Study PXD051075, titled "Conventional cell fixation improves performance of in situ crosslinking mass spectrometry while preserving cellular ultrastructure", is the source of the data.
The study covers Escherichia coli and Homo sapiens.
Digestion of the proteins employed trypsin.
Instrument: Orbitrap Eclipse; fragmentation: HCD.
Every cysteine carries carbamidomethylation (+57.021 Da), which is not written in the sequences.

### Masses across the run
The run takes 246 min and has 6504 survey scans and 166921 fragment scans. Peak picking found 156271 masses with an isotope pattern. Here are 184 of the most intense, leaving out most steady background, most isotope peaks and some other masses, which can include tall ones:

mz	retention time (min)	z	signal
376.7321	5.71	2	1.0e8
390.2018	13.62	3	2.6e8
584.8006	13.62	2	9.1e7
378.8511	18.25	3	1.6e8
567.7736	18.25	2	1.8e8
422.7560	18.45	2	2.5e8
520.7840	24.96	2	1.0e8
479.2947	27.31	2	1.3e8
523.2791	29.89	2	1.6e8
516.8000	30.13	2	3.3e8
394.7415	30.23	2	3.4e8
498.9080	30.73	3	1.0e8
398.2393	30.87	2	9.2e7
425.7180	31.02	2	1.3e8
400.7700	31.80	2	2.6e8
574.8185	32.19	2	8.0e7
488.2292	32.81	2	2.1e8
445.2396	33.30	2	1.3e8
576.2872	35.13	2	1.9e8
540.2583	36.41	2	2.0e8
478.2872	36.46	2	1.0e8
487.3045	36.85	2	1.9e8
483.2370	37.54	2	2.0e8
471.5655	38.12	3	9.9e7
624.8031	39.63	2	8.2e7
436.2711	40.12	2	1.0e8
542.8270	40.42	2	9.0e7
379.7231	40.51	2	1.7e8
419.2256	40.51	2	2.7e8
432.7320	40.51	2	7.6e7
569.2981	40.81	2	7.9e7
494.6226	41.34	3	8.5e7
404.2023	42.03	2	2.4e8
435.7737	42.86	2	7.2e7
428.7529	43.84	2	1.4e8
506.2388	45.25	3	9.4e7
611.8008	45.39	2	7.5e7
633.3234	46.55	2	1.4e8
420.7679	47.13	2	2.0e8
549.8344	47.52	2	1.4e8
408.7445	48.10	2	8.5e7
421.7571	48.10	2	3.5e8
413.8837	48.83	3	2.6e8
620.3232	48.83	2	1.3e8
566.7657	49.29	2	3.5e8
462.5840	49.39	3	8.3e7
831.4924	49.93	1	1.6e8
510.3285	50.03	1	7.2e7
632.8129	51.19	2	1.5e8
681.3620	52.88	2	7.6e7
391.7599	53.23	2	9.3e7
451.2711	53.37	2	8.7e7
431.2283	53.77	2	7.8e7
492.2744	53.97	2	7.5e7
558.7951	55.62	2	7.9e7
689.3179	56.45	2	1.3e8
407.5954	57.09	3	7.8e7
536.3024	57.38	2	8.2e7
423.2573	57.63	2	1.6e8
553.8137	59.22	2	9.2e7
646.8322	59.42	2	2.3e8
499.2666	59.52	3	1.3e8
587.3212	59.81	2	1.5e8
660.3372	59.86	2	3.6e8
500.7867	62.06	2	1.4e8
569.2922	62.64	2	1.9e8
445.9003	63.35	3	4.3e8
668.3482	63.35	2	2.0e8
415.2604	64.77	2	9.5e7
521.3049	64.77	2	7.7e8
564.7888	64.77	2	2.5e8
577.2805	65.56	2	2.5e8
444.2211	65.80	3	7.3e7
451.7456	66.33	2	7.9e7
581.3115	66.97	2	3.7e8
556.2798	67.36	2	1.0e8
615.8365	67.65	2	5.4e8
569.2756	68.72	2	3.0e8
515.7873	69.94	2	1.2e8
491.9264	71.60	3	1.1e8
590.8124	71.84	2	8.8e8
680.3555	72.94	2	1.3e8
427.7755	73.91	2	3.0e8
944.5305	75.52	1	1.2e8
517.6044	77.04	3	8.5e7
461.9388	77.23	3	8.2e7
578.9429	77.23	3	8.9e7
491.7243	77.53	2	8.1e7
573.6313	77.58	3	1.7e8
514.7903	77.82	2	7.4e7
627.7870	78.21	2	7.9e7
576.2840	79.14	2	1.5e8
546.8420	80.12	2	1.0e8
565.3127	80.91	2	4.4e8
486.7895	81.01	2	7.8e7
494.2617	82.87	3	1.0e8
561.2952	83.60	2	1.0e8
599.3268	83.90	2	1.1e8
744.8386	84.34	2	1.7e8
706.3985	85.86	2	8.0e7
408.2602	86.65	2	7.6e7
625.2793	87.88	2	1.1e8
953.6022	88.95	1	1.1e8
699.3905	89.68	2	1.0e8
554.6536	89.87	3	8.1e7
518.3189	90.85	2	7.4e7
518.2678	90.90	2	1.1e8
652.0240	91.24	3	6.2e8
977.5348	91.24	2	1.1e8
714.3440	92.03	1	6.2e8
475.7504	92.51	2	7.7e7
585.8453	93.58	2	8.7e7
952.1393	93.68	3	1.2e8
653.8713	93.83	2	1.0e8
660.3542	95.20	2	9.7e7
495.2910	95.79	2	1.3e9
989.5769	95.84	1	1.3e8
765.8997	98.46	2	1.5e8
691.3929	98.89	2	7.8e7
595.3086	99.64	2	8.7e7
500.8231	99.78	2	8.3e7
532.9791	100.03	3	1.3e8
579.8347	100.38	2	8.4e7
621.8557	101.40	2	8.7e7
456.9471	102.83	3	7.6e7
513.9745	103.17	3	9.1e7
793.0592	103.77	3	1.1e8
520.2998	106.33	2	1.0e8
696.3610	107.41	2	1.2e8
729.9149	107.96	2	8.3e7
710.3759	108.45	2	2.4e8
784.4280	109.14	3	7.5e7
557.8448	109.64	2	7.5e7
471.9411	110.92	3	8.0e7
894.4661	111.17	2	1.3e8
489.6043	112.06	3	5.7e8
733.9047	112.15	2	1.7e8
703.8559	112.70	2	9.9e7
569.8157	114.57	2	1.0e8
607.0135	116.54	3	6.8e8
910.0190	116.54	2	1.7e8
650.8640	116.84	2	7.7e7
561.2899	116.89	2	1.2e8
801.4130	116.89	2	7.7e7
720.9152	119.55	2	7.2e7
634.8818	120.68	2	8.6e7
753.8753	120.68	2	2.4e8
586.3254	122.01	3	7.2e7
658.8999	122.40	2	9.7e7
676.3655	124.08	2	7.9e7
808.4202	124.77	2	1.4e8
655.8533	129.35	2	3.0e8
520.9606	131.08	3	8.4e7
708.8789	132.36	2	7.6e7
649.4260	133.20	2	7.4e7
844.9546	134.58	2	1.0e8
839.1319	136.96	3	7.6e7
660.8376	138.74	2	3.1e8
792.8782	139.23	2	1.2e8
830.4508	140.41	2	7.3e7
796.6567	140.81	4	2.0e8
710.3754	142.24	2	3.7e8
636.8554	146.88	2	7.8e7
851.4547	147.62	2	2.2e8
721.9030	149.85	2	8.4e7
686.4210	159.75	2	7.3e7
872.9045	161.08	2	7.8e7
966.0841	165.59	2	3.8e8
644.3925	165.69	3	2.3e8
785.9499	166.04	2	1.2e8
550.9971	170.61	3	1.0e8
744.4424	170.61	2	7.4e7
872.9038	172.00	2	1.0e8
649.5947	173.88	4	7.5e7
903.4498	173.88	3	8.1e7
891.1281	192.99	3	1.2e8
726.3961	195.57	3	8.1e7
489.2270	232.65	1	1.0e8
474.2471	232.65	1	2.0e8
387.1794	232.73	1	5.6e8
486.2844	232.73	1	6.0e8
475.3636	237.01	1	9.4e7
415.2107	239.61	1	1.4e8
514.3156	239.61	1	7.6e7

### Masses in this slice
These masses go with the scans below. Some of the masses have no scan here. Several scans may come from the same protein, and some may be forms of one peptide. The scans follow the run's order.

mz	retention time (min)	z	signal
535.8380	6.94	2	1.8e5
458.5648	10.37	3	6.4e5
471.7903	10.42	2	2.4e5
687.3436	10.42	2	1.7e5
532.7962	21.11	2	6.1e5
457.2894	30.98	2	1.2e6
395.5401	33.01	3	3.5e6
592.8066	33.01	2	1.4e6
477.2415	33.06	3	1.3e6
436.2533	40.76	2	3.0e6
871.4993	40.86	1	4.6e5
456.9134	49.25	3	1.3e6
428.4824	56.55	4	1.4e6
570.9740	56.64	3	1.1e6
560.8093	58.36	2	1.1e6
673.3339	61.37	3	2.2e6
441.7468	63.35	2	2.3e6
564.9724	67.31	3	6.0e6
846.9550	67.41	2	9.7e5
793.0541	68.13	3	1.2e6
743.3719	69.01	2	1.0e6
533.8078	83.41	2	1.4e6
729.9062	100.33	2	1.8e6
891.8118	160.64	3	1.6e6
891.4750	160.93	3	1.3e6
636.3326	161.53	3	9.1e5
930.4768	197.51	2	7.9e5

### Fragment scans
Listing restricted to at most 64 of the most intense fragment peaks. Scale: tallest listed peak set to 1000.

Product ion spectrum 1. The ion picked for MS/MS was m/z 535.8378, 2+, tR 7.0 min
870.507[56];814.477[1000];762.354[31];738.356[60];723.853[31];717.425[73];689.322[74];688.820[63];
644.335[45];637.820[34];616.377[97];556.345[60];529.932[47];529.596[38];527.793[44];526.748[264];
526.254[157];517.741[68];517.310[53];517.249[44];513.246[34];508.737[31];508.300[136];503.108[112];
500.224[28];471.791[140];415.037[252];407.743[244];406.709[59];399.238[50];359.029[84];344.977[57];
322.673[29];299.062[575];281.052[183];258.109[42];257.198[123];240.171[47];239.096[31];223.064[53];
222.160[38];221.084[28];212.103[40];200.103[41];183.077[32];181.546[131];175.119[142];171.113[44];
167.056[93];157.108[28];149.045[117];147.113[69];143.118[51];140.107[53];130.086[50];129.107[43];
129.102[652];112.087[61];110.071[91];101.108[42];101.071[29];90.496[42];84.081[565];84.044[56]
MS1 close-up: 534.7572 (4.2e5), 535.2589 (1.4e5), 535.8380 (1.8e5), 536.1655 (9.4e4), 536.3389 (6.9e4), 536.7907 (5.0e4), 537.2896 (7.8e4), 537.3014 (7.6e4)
Ion assignments: 175.119 = y1+, 517.310 = y4+, 616.377 = y5+, 717.425 = y6+, 814.477 = y7+, 407.743 = y7++, 471.791 = y8++, 257.198 = b2+, 157.108 = y1-H2O+, 399.238 = y3-NH3+, 240.171 = b2-NH3+, 101.108 = a1+, 84.081 = imm(K-NH3), 112.087 = imm(R-NH3)
Candidate: KKPTVTK[+56.0262]GR
ID confidence: 85%
Alternative assignments: n/a

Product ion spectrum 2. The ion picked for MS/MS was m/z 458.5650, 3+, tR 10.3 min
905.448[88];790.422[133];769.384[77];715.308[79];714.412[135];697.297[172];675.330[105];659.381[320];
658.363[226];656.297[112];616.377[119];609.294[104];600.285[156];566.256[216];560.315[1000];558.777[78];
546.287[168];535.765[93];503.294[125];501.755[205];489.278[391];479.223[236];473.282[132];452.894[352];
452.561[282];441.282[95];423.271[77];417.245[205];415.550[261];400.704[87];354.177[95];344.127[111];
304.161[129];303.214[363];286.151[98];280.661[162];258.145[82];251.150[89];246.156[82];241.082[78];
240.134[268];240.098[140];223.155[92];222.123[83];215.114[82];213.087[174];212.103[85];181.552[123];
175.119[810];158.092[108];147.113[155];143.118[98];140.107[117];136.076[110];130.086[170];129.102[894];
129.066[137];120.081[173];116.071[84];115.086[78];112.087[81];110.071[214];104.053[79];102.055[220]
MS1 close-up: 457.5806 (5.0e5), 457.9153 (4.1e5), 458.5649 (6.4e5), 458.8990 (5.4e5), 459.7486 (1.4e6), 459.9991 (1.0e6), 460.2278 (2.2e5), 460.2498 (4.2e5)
Ion assignments: 175.119 = y1+, 303.214 = y2+, 489.278 = y4+, 560.315 = y5+, 280.661 = y5++, 659.381 = y6+, 790.422 = y7+, 905.448 = y8+, 501.755 = y9++, 558.777 = y10++, 415.550 = y11+++, 258.145 = b2+, 715.308 = b6+, 600.285 = b11++, 158.092 = y1-NH3+, 240.134 = b2-H2O+, 354.177 = b3-H2O+, 566.256 = b5-H2O+, 697.297 = b6-H2O+, 102.055 = a1+, 452.561 = prec-H2O+++, 452.894 = prec-NH3+++, 129.066 = internal AG, 212.103 = internal NP, 213.087 = internal PD, 344.127 = internal PDM, 104.053 = imm(M), 112.087 = imm(R-NH3)
Candidate: EKNPDMVAGEKR
ID confidence: 99%
Alternative assignments: n/a

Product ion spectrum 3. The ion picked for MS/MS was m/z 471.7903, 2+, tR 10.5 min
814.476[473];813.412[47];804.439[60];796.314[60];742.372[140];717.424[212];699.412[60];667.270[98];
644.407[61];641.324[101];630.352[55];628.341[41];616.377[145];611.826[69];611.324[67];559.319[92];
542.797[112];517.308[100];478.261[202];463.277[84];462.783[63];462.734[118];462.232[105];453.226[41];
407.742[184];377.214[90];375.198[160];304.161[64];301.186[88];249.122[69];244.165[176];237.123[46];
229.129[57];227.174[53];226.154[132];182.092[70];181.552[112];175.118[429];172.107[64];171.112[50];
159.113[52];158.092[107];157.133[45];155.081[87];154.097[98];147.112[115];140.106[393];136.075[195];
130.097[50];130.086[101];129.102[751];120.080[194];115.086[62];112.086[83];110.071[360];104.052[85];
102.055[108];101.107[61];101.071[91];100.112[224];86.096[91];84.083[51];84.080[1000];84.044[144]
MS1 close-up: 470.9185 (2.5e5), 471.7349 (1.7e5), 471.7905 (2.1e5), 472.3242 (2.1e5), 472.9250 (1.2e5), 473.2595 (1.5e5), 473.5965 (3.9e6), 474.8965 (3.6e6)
Relative to scan 1, the neutral mass is about 128.10 Da lighter. The peaks in common include scan 1's y1+, y4+, y5+, y6+, y7+ and y7++.
Ion assignments: 175.118 = y1+, 517.308 = y4+, 616.377 = y5+, 717.424 = y6+, 814.476 = y7+, 407.742 = y7++, 226.154 = b2+, 158.092 = y1-NH3+, 699.412 = y6-H2O+, 101.107 = a1+, 462.783 = prec-H2O++, 463.277 = prec-NH3++, 84.080 = imm(K-NH3), 112.086 = imm(R-NH3)
Candidate: KPTVTK[+56.0262]GR
ID confidence: 85%
Alternative assignments: n/a

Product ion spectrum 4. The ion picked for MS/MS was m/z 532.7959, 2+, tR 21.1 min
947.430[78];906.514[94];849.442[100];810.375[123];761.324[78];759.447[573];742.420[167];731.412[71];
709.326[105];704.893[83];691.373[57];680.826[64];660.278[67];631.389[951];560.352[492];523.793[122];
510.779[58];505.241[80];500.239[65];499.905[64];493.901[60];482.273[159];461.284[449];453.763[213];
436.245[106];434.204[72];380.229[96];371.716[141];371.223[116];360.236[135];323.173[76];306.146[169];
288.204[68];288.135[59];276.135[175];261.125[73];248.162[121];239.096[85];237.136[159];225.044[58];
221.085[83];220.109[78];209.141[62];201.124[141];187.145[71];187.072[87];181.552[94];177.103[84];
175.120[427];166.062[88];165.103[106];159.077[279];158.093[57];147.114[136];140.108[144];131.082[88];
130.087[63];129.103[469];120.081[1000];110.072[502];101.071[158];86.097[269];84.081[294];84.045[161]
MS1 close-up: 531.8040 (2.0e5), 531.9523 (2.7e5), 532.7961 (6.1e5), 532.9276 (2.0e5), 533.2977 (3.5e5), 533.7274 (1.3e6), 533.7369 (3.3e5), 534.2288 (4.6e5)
Ion assignments: 175.120 = y1+, 360.236 = y3+, 461.284 = y4+, 560.352 = y5+, 631.389 = y6+, 759.447 = y7+, 380.229 = y7++, 906.514 = y8+, 453.763 = y8++, 482.273 = y9++, 159.077 = b2+, 306.146 = b3+, 434.204 = b4+, 505.241 = b5+, 158.093 = y1-NH3+, 742.420 = y7-NH3+, 371.223 = y7-H2O++, 371.716 = y7-NH3++, 288.135 = b3-H2O+, 131.082 = a2+, 523.793 = prec-H2O++, 201.124 = internal VT, 276.135 = internal FQ, 84.045 = imm(Q-NH3), 84.081 = imm(K-NH3), 101.071 = imm(Q), 120.081 = imm(F)
Candidate: TGFQAVTGKR
ID confidence: 99%
Alternative assignments: n/a

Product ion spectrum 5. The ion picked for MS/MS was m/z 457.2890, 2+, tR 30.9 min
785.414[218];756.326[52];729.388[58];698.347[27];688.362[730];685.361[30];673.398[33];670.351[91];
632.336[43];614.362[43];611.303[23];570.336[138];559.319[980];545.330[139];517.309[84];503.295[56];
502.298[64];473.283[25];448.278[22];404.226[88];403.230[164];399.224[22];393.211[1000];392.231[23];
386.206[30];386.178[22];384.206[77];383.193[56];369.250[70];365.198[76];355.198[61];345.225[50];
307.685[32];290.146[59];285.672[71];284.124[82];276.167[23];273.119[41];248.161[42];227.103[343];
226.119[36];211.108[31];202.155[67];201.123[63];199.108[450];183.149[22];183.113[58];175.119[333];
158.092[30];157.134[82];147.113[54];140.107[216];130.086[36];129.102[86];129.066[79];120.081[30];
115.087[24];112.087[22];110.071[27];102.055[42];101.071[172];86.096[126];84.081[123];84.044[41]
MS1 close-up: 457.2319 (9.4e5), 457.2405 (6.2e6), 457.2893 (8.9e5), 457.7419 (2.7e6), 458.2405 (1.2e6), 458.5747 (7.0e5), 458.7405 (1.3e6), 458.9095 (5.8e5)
Ion assignments: 147.113 = y1+, 248.161 = y2+, 448.278 = y4+, 545.330 = y5+, 369.250 = b2+, 129.102 = y1-H2O+, 130.086 = y1-NH3+, 157.134 = a1+, 84.081 = imm(K-NH3)
Candidate: K[+56.0262]K[+56.0262]PTVTK
ID confidence: 40%
Alternative assignments: n/a

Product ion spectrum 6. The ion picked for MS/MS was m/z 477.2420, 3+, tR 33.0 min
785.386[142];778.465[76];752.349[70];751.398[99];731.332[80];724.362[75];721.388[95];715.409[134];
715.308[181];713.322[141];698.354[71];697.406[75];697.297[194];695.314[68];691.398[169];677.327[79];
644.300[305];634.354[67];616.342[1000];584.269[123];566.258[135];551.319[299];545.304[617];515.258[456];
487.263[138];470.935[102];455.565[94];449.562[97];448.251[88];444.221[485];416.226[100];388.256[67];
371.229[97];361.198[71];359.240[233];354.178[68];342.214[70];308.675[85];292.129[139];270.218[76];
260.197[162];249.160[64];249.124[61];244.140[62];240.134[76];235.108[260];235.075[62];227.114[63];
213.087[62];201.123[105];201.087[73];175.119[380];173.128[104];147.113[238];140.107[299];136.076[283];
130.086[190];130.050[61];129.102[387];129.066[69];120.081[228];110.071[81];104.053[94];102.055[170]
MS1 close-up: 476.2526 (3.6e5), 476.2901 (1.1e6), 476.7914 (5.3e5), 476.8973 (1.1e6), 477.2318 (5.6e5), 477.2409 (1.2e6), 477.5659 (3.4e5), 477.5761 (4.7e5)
Relative to scan 2, the neutral mass is about 56.03 Da heavier. Shared peaks include that scan's b6+ and y1+. Moved by the same mass, divided by the ion's charge: scan 2's y2+ to 359.240, y4+ to 545.304, y5+ to 616.342, y5++ to 308.675, y6+ to 715.409.
Ion assignments: 175.119 = y1+, 359.240 = y2+, 545.304 = y4+, 616.342 = y5+, 308.675 = y5++, 715.409 = y6+, 584.269 = b5+, 715.308 = b6+, 342.214 = y2-NH3+, 697.406 = y6-H2O+, 240.134 = b2-H2O+, 354.178 = b3-H2O+, 566.258 = b5-H2O+, 697.297 = b6-H2O+, 102.055 = a1+, 104.053 = imm(M)
Candidate: EKNPDMVAGEK[+56.0262]R
ID confidence: 90%
Alternative assignments: n/a

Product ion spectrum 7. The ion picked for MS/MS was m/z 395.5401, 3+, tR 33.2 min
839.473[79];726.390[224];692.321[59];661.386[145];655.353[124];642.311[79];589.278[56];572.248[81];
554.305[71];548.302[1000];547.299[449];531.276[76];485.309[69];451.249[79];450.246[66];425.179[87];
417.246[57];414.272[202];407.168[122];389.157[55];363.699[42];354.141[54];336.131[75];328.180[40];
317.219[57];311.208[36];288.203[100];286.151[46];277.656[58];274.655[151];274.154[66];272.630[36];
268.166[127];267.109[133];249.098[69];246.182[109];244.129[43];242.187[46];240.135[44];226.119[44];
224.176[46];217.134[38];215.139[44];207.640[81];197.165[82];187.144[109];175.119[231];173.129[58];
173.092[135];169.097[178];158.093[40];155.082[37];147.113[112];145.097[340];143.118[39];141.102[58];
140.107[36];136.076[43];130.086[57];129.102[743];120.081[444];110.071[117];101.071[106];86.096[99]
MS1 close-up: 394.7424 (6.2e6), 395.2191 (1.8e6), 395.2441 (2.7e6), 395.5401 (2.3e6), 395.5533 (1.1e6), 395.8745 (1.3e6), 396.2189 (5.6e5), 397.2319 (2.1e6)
Ion assignments: 147.113 = y1+, 246.182 = y2+, 317.219 = y3+, 414.272 = y4+, 207.640 = y4++, 485.309 = y5+, 267.109 = b2+, 354.141 = b3+, 425.179 = b4+, 572.248 = b5+, 129.102 = y1-H2O+, 130.086 = y1-NH3+, 249.098 = b2-H2O+, 336.131 = b3-H2O+, 407.168 = b4-H2O+, 240.135 = internal APA, 268.166 = internal PAV, 101.071 = imm(Q), 110.071 = imm(H), 120.081 = imm(F)
Candidate: EHSAFQAPAVK
ID confidence: 99%
Alternative assignments: n/a
Likely also present: TAATLATHELR [z=3] - 173.092 = b2+, 175.119 = y1+, 244.129 = b3+, 288.203 = y2+, 417.246 = y3+, 554.305 = y4+, 655.353 = y5+, 726.390 = y6+, 839.473 = y7+

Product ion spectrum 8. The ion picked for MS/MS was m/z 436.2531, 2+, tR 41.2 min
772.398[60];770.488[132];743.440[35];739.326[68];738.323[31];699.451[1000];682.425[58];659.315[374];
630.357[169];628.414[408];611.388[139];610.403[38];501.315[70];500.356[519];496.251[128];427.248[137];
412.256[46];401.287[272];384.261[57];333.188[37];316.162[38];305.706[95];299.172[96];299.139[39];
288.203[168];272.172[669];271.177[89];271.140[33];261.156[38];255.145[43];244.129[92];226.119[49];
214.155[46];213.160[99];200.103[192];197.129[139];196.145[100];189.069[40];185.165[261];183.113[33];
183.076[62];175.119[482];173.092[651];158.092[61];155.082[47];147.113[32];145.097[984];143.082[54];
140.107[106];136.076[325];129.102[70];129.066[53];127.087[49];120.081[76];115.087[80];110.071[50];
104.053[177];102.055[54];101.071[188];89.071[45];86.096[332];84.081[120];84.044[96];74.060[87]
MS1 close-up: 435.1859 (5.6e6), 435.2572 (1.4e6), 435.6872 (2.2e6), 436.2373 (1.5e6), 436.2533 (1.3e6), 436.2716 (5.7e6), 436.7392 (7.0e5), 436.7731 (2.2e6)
Ion assignments: 175.119 = y1+, 288.203 = y2+, 501.315 = y4+, 630.357 = y5+, 743.440 = y6+, 158.092 = y1-NH3+, 271.177 = y2-NH3+, 101.071 = a1+, 214.155 = a2+, 427.248 = prec-H2O++, 84.044 = imm(E-H2O), 86.096 = imm(L/I), 102.055 = imm(E)
Candidate: QIENVLR
ID confidence: 98%
Alternative assignments: n/a
Likely also present: VLYYTGR [z=2] - 213.160 = b2+, 333.188 = y3+, 496.251 = y4+, 659.315 = y5+, 772.398 = y6+

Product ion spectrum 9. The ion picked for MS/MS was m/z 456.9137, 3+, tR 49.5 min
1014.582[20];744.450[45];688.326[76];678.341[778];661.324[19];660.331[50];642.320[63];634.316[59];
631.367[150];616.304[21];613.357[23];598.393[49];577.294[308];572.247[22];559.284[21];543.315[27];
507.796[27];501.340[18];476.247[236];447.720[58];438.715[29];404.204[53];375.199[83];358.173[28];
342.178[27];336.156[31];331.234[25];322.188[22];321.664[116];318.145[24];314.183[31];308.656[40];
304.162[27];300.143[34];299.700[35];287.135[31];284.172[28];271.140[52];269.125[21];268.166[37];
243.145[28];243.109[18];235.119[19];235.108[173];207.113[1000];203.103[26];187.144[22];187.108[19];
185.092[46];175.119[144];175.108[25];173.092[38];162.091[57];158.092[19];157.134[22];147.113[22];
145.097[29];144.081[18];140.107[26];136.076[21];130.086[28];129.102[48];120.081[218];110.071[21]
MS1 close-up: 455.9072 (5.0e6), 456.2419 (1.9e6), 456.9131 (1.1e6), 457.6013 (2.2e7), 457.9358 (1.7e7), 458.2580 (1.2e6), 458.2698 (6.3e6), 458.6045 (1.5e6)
Ion assignments: 147.113 = y1+, 331.234 = y2+, 501.340 = y4+, 598.393 = y5+, 299.700 = y5++, 572.247 = b5+, 129.102 = y1-H2O+, 130.086 = y1-NH3+, 110.071 = imm(H), 120.081 = imm(F)
Candidate: EHSAFQAPAVK[+56.0262]K
ID confidence: 40%
Alternative assignments: n/a

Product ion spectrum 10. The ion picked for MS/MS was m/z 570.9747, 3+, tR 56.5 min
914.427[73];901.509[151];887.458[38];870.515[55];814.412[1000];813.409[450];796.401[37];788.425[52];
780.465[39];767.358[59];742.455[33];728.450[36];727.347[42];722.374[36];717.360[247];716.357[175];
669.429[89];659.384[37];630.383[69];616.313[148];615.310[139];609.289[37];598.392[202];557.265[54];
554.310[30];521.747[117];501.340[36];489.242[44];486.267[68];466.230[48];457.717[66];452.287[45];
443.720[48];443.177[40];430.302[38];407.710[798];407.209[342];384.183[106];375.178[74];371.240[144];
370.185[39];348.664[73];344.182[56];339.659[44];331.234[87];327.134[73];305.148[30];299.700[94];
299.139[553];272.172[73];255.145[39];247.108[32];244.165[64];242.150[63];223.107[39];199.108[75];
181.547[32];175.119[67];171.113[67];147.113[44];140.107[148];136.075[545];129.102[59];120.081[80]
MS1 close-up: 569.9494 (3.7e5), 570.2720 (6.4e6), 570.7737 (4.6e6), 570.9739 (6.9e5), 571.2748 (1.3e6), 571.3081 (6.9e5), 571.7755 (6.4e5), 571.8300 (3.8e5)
Ion assignments: 147.113 = y1+, 331.234 = y2+, 430.302 = y3+, 501.340 = y4+, 598.392 = y5+, 299.700 = y5++, 669.429 = y6+, 609.289 = b4+, 305.148 = b4++, 348.664 = b5++, 767.358 = b6+, 384.183 = b6++, 914.427 = b7+, 457.717 = b7++, 521.747 = b8++, 557.265 = b9++, 129.102 = y1-H2O+, 780.465 = y7-NH3+, 339.659 = b5-H2O++, 375.178 = b6-H2O++, 120.081 = imm(F)
Candidate: WREHSAFQAPAVK[+56.0262]K
ID confidence: 90%
Alternative assignments: n/a

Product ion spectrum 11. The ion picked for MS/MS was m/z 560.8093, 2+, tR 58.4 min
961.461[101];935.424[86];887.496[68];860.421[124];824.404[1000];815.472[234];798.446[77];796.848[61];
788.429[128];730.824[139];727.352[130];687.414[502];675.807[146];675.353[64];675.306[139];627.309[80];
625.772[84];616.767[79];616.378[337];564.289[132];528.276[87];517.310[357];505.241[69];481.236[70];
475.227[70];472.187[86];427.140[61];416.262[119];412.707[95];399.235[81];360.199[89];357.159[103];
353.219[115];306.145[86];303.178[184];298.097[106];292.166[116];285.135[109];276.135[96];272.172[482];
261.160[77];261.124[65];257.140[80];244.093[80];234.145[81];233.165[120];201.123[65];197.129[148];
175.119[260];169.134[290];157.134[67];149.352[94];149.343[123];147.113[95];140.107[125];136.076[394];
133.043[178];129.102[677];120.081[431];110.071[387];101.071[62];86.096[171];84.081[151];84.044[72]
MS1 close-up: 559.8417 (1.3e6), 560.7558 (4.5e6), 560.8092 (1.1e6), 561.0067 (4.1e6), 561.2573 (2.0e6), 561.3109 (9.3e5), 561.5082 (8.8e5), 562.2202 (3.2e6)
Relative to scan 4, the neutral mass is about 56.03 Da heavier. Shared peaks include scan 4's b3+, b5+ and y1+. Shifted by that mass: that scan's y3+ to 416.262, y4+ to 517.310, y5+ to 616.378, y6+ to 687.414, y7+ to 815.472.
Ion assignments: 175.119 = y1+, 416.262 = y3+, 517.310 = y4+, 616.378 = y5+, 687.414 = y6+, 815.472 = y7+, 306.145 = b3+, 505.241 = b5+, 399.235 = y3-NH3+, 798.446 = y7-NH3+, 84.044 = imm(Q-NH3), 101.071 = imm(Q), 120.081 = imm(F)
Candidate: TGFQAVTGK[+56.0262]R
ID confidence: 90%
Alternative assignments: n/a

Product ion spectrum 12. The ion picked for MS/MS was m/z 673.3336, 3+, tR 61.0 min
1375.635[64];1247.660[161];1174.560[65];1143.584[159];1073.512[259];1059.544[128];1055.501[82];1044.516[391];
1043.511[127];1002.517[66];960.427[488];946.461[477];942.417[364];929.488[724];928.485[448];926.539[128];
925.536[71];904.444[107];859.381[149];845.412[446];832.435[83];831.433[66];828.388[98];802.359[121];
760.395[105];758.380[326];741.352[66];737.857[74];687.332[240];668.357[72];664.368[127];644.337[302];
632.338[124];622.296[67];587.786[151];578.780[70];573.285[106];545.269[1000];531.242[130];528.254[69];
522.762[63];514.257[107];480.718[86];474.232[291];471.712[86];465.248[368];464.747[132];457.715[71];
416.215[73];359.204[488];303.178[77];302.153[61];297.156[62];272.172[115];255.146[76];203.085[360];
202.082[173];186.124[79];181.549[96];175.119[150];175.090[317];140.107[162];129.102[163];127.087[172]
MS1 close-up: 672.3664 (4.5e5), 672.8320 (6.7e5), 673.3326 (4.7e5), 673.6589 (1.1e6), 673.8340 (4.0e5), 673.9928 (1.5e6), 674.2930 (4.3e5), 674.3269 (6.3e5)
Ion assignments: 175.119 = y1+, 272.172 = y2+, 359.204 = y3+, 474.232 = y4+, 545.269 = y5+, 644.337 = y6+, 758.380 = y7+, 845.412 = y8+, 946.461 = y9+, 1059.544 = y10+, 186.124 = b2+, 416.215 = b4+, 531.242 = b5+, 687.332 = b7+, 255.146 = y2-NH3+, 741.352 = y7-NH3+, 828.388 = y8-NH3+, 942.417 = b10-NH3+, 471.712 = b10-NH3++, 1055.501 = b11-NH3+, 528.254 = b11-NH3++, 578.780 = b12-NH3++, 622.296 = b13-NH3++, 202.082 = internal SN
Candidate: KGTEN[+0.9840]GVNGTLTSNVADSPR
ID confidence: 98%
Alternative assignments: n/a

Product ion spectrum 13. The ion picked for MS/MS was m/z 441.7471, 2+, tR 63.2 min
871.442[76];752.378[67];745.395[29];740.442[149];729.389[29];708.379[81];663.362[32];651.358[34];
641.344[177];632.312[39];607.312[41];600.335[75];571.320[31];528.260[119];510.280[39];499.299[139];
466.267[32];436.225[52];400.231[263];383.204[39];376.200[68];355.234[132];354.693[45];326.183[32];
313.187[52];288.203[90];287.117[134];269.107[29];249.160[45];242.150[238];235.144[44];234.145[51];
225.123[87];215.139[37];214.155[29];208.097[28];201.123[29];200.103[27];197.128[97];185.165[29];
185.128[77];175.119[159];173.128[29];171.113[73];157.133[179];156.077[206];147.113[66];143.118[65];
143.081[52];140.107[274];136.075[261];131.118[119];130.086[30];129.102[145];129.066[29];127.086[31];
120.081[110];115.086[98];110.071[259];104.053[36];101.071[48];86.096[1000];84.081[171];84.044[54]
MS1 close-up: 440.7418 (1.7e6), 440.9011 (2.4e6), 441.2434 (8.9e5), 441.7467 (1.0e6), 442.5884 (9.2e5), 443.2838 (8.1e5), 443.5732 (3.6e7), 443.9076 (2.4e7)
Ion assignments: 156.077 = y1+, 287.117 = y2+, 528.260 = y4+, 641.344 = y5+, 242.150 = b2+, 355.234 = b3+, 269.107 = y2-H2O+, 752.378 = y6-NH3+, 225.123 = b2-NH3+, 214.155 = a2+, 84.044 = imm(Q-NH3), 86.096 = imm(L/I), 101.071 = imm(Q), 104.053 = imm(M), 110.071 = imm(H)
Candidate: IQLGK[+56.0262]MH
ID confidence: 90%
Alternative assignments: n/a

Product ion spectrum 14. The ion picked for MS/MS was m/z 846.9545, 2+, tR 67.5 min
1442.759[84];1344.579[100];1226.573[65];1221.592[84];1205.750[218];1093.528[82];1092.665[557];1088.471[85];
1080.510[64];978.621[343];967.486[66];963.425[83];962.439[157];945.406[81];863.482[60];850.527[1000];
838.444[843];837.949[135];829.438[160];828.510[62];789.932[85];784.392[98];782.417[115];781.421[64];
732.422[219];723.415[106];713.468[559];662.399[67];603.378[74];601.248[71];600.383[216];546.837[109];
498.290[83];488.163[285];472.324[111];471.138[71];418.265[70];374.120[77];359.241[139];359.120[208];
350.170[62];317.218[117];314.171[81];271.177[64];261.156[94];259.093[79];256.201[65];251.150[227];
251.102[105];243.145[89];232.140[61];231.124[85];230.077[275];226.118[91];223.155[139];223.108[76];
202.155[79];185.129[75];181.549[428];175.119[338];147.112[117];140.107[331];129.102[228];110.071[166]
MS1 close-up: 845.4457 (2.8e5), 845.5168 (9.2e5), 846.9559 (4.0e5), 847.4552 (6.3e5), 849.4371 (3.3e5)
Ion assignments: no ion series assigned
Candidate: unassigned

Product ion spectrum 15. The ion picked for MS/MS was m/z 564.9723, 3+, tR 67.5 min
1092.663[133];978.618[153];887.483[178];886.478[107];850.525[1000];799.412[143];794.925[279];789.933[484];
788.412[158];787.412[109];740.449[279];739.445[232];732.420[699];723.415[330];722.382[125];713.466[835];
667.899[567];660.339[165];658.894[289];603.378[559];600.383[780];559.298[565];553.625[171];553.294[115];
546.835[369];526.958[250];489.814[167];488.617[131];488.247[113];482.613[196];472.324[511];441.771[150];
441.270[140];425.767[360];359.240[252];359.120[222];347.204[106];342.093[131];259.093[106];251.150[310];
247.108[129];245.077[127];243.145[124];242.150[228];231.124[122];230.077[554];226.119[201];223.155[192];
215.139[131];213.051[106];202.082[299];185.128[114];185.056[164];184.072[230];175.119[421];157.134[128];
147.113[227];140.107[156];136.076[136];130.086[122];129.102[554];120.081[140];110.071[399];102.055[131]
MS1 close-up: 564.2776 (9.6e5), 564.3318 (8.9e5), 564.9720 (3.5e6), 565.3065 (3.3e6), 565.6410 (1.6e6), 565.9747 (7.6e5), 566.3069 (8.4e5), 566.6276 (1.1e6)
Ion assignments: 175.119 = y1+, 472.324 = y3+, 600.383 = y4+, 713.466 = y5+, 215.139 = b2+, 559.298 = prec-NH3+++, 102.055 = imm(E), 120.081 = imm(F)
Candidate: ITKEMDDFLQK[+56.0262]LR
ID confidence: 40%
Alternative assignments: n/a

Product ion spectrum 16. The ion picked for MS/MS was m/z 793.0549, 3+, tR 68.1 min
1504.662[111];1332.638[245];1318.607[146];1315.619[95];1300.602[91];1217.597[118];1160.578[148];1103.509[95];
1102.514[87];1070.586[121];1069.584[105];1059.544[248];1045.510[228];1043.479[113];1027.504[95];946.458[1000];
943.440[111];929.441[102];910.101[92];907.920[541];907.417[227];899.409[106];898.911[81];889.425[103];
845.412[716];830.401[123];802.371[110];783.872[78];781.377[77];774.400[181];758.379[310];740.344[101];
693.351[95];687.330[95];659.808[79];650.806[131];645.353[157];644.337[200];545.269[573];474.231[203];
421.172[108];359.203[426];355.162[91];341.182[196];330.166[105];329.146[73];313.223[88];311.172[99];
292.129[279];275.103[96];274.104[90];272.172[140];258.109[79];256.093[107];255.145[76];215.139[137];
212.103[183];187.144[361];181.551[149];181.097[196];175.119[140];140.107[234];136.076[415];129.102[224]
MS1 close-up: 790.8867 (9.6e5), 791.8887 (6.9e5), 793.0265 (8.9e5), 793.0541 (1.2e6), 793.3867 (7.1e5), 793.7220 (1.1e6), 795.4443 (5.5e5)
Ion assignments: no ion series assigned
Candidate: no confident match

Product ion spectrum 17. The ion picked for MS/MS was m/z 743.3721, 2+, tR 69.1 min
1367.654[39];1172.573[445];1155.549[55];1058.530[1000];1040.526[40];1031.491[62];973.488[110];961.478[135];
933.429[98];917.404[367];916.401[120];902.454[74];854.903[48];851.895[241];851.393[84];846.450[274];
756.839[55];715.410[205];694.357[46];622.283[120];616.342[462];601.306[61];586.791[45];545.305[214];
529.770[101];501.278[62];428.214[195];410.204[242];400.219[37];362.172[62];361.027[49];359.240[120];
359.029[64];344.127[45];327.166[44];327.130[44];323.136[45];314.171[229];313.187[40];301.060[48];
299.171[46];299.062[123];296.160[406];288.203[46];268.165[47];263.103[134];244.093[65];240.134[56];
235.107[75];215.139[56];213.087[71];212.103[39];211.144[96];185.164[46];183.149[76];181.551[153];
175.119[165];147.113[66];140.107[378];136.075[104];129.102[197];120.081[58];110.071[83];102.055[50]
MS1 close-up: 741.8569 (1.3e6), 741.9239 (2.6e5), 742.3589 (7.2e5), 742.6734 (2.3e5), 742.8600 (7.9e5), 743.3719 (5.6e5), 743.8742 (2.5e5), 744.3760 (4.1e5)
Relative to scan 6, this peptide measures about 56.03 Da heavier. Shared peaks include that scan's y1+, y2+, y4+, y5+ and y6+.
Ion assignments: 175.119 = y1+, 359.240 = y2+, 545.305 = y4+, 616.342 = y5+, 715.410 = y6+, 846.450 = y7+, 961.478 = y8+, 1058.530 = y9+, 529.770 = y9++, 1172.573 = y10+, 586.791 = y10++, 314.171 = b2+, 428.214 = b3+, 1040.526 = y9-H2O+, 1155.549 = y10-NH3+, 296.160 = b2-H2O+, 410.204 = b3-H2O+, 622.283 = b5-H2O+, 102.055 = a1+, 400.219 = a3+, 212.103 = internal NP, 213.087 = internal PD, 299.171 = internal K[+56.0262]N, 327.130 = internal NPD, 344.127 = internal PDM
Candidate: EK[+56.0262]NPDMVAGEK[+56.0262]R
ID confidence: 90%
Alternative assignments: n/a

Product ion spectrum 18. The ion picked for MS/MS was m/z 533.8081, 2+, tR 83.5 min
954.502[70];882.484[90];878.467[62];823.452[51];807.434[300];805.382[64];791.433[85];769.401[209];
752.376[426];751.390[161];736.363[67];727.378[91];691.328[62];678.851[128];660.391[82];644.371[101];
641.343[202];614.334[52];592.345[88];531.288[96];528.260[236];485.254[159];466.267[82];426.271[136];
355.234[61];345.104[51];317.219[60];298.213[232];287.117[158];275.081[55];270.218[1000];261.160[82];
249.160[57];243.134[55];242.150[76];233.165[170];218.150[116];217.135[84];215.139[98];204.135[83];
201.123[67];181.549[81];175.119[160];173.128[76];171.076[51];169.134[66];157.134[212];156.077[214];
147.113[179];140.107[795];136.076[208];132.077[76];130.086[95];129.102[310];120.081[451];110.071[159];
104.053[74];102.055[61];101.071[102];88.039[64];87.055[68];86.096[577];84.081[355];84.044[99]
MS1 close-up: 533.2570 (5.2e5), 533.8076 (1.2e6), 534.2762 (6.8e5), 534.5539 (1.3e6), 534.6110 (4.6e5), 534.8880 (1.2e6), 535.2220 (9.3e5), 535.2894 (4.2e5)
Against scan 13, this peptide measures about 184.12 Da heavier. The peaks in common include scan 13's y1+, y2+, y4+ and y5+. Moved by the same mass: that scan's b2+ to 426.271 (b3+ here).
Ion assignments: 156.077 = y1+, 287.117 = y2+, 528.260 = y4+, 641.343 = y5+, 769.401 = y6+, 882.484 = y7+, 298.213 = b2+, 426.271 = b3+, 752.376 = y6-NH3+, 157.134 = a1+, 270.218 = a2+, 355.234 = internal IQL, 84.044 = imm(Q-NH3), 86.096 = imm(L/I), 101.071 = imm(Q), 104.053 = imm(M), 110.071 = imm(H)
Candidate: K[+56.0262]IQLGK[+56.0262]MH
ID confidence: 90%
Alternative assignments: n/a

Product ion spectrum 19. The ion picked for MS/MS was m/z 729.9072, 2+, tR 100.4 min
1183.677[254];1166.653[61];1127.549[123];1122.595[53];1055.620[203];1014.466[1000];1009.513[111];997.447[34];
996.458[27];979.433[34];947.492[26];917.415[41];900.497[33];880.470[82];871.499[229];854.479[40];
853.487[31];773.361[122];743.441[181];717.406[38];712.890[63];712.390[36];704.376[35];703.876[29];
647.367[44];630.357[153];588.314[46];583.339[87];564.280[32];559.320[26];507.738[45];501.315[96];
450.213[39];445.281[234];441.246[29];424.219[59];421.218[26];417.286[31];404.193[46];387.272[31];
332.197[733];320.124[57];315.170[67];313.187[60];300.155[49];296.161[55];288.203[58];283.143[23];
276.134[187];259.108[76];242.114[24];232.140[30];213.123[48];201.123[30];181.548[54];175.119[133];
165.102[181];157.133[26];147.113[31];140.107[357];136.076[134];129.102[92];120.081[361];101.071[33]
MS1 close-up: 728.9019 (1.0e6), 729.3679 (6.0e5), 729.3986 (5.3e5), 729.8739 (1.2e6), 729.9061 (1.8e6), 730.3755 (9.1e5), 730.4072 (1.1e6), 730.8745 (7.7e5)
Compared with scan 8, this peptide measures about 587.31 Da heavier. Recurring here: scan 8's y1+, y2+, y4+, y5+ and y6+.
Ion assignments: 175.119 = y1+, 288.203 = y2+, 387.272 = y3+, 501.315 = y4+, 630.357 = y5+, 743.441 = y6+, 871.499 = y7+, 1055.620 = y8+, 1183.677 = y9+, 276.134 = b2+, 404.193 = b3+, 588.314 = b4+, 853.487 = y7-H2O+, 854.479 = y7-NH3+, 1166.653 = y9-NH3+, 583.339 = y9-H2O++, 647.367 = y10-H2O++, 259.108 = b2-NH3+, 441.246 = internal QQK[+56.0262], 101.071 = imm(Q), 120.081 = imm(F)
Candidate: FQQK[+56.0262]QIENVLR
ID confidence: 90%
Alternative assignments: n/a

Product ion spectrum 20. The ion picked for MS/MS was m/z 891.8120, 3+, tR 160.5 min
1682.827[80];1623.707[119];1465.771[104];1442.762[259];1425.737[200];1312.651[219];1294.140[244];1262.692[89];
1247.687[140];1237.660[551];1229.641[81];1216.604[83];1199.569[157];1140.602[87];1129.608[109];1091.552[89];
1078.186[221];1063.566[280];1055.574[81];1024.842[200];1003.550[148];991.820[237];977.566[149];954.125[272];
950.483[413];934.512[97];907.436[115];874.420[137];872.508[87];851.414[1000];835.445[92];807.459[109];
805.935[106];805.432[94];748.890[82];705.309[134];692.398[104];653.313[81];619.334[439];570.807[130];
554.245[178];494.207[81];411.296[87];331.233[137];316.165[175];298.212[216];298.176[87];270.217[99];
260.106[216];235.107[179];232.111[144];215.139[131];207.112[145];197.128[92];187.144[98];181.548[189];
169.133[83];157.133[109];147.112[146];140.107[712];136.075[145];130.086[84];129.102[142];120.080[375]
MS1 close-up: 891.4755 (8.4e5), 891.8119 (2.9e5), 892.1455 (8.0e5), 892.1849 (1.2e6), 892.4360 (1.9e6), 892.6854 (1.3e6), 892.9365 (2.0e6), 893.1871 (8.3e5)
Ion assignments: 147.112 = y1+, 554.245 = y4+, 653.313 = y5+, 851.414 = y7+, 950.483 = y8+, 1063.566 = y9+, 1247.687 = y10+, 1229.641 = y21++, 215.139 = b2+, 1199.569 = b11+, 1312.651 = b12+, 1425.737 = b13+, 805.432 = b14++, 129.102 = y1-H2O+, 130.086 = y1-NH3+, 197.128 = b2-H2O+, 187.144 = a2+, 298.176 = internal VPT, 411.296 = internal ILK[+56.0262], 705.309 = internal PTVYED, 136.075 = imm(Y), 805.935 = b14++ isotope
Candidate: LTSNPLASHDYILK[+56.0262]IVPTVYEDK with an M+1 precursor
ID confidence: 40%
Alternative assignments: n/a

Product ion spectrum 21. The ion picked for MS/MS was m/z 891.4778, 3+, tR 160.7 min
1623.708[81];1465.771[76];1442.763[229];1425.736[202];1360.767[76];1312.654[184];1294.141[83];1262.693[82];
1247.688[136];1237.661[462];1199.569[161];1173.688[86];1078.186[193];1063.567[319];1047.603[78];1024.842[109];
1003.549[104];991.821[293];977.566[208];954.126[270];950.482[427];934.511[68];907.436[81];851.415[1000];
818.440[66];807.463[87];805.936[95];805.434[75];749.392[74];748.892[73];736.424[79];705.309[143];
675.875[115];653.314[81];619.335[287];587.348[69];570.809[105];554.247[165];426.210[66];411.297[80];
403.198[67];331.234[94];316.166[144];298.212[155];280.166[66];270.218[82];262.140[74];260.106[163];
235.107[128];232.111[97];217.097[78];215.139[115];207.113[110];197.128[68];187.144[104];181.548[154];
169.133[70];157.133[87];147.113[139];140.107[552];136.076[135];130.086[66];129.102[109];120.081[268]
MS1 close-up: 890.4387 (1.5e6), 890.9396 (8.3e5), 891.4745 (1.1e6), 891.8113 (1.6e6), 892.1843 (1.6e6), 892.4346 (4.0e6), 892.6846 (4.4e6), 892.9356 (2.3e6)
Ion assignments: 147.113 = y1+, 262.140 = y2+, 554.247 = y4+, 653.314 = y5+, 851.415 = y7+, 426.210 = y7++, 950.482 = y8+, 1063.567 = y9+, 1247.688 = y10+, 1360.767 = y11+, 215.139 = b2+, 1199.569 = b11+, 1312.654 = b12+, 1425.736 = b13+, 805.434 = b14++, 129.102 = y1-H2O+, 130.086 = y1-NH3+, 197.128 = b2-H2O+, 187.144 = a2+, 411.297 = internal ILK[+56.0262], 705.309 = internal PTVYED, 136.076 = imm(Y), 805.936 = b14++ isotope
Candidate: LTSNPLASHDYILK[+56.0262]IVPTVYEDK
ID confidence: 90%
Alternative assignments: n/a

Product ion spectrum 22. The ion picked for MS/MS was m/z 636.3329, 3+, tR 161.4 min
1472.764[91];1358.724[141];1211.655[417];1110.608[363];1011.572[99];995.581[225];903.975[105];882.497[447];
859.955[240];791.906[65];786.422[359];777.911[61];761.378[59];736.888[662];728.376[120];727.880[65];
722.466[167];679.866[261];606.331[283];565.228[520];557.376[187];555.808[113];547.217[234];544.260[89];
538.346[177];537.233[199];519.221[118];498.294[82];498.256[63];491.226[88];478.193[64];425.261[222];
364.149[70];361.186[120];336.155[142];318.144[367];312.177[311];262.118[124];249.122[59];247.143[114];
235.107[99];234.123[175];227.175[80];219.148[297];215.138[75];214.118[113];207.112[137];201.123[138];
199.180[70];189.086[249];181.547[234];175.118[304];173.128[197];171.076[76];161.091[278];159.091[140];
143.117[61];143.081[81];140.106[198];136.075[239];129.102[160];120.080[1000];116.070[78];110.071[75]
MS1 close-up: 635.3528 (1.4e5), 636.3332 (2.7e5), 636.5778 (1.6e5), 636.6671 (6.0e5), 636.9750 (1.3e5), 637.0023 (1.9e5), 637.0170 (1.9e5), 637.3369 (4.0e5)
Ion assignments: 175.118 = y1+, 312.177 = y2+, 425.261 = y3+, 538.346 = y4+, 722.466 = y5+, 882.497 = y6+, 995.581 = y7+, 498.294 = y7++, 1110.608 = y8+, 555.808 = y8++, 1211.655 = y9+, 606.331 = y9++, 1358.724 = y10+, 679.866 = y10++, 1472.764 = y11+, 736.888 = y11++, 786.422 = y12++, 859.955 = y13++, 189.086 = b2+, 336.155 = b3+, 727.880 = y11-H2O++, 728.376 = y11-NH3++, 777.911 = y12-NH3++, 171.076 = b2-H2O+, 318.144 = b3-H2O+, 161.091 = a2+, 199.180 = internal LL-CO, 207.112 = internal SF-CO, 214.118 = internal VN, 219.148 = internal FV-CO, 227.175 = internal LL, 234.123 = internal NF-CO, 235.107 = internal SF, 247.143 = internal FV, 249.122 = internal FT, 262.118 = internal NF, 361.186 = internal FVN, 364.149 = internal FTD, 478.193 = internal NFTD, 110.071 = imm(H), 120.080 = imm(F)
Candidate: TSFVNFTDICK[+56.0262]LLHR
ID confidence: 90%
Alternative assignments: n/a

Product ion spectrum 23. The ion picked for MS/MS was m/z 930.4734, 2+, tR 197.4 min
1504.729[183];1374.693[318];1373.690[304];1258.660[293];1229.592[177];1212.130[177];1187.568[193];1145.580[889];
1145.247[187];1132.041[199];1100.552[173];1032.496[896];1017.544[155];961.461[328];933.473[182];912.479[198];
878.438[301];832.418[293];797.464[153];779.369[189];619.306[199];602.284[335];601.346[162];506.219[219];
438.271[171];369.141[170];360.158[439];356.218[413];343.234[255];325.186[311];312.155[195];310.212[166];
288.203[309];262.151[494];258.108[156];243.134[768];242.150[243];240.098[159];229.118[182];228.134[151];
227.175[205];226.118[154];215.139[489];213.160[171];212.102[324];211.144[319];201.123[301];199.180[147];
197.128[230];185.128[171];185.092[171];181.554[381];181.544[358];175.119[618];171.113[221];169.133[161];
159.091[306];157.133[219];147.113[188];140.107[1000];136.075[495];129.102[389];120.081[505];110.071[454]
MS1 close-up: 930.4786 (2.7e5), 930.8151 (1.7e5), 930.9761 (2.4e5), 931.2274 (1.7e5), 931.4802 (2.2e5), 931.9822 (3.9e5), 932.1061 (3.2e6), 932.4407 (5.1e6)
Ion assignments: 175.119 = y1+, 506.219 = y4+, 619.306 = y5+, 832.418 = y7+, 961.461 = y8+, 1032.496 = y9+, 1145.580 = y10+, 1258.660 = y11+, 1373.690 = y12+, 1504.729 = y13+, 243.134 = b2+, 356.218 = b3+, 602.284 = b5+, 215.139 = a2+, 360.158 = internal LMD, 1374.693 = y12+ isotope
Candidate: LELMDIIAENVLSEDR
ID confidence: 99%
Alternative assignments: n/a

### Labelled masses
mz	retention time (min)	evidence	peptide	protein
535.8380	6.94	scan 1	KKPTVTK[+56.0262]GR	TRAM1
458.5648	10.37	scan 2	EKNPDMVAGEKR	EIF2S2
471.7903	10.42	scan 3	KPTVTK[+56.0262]GR	TRAM1
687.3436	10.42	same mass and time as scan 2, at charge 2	EKNPDMVAGEKR	EIF2S2
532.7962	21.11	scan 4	TGFQAVTGKR	EIF2S2
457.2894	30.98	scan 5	K[+56.0262]K[+56.0262]PTVTK (only a guess)	TRAM1, if the peptide is right
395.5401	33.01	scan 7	EHSAFQAPAVK	TRAM1
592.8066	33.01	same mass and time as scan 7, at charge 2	EHSAFQAPAVK	TRAM1
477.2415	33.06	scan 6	EKNPDMVAGEK[+56.0262]R	EIF2S2
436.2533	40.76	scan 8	QIENVLR	EIF2S2
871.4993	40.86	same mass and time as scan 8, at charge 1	QIENVLR	EIF2S2
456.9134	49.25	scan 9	EHSAFQAPAVK[+56.0262]K (only a guess)	TRAM1, if the peptide is right
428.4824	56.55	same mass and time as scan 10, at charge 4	WREHSAFQAPAVK[+56.0262]K	TRAM1
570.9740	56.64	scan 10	WREHSAFQAPAVK[+56.0262]K	TRAM1
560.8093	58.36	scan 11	TGFQAVTGK[+56.0262]R	EIF2S2
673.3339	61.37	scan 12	KGTEN[+0.9840]GVNGTLTSNVADSPR	TRAM1
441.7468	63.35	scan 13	IQLGK[+56.0262]MH	ERGIC1
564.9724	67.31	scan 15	ITKEMDDFLQK[+56.0262]LR (only a guess)	PMM2, if the peptide is right
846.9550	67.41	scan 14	unlabelled	-
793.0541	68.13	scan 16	unlabelled	-
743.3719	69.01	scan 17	EK[+56.0262]NPDMVAGEK[+56.0262]R	EIF2S2
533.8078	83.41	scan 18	K[+56.0262]IQLGK[+56.0262]MH	ERGIC1
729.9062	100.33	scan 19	FQQK[+56.0262]QIENVLR	EIF2S2
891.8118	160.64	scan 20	LTSNPLASHDYILK[+56.0262]IVPTVYEDK with an M+1 precursor (only a guess)	ERGIC1, if the peptide is right
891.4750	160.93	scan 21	LTSNPLASHDYILK[+56.0262]IVPTVYEDK	ERGIC1
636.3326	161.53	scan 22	TSFVNFTDICK[+56.0262]LLHR	EIF2S2
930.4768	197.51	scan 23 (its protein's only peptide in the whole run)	LELMDIIAENVLSEDR	VPS33A (rests on one peptide)

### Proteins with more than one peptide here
- Scans 1, 3, 7, 10 and 12: 5 peptides of Translocating chain-associated membrane protein 1 (TRAM1, Q15629). These scans cover residues 323-344 and 348-367 of its 374 residues. Scans 5 and 9 may belong here too.
- Scans 2, 4, 6, 8, 11, 17, 19 and 22: 5 peptides of Eukaryotic translation initiation factor 2 subunit 2 (EIF2S2, P20042). These scans cover residues 189-200, 217-231, 262-272 and 316-325 of its 333 residues.
- Scans 13, 18 and 21: 3 peptides of Endoplasmic reticulum-Golgi intermediate compartment protein 1 (ERGIC1, Q969X5). These scans cover residues 177-199 and 283-290 of its 290 residues. Scan 20 may belong here too.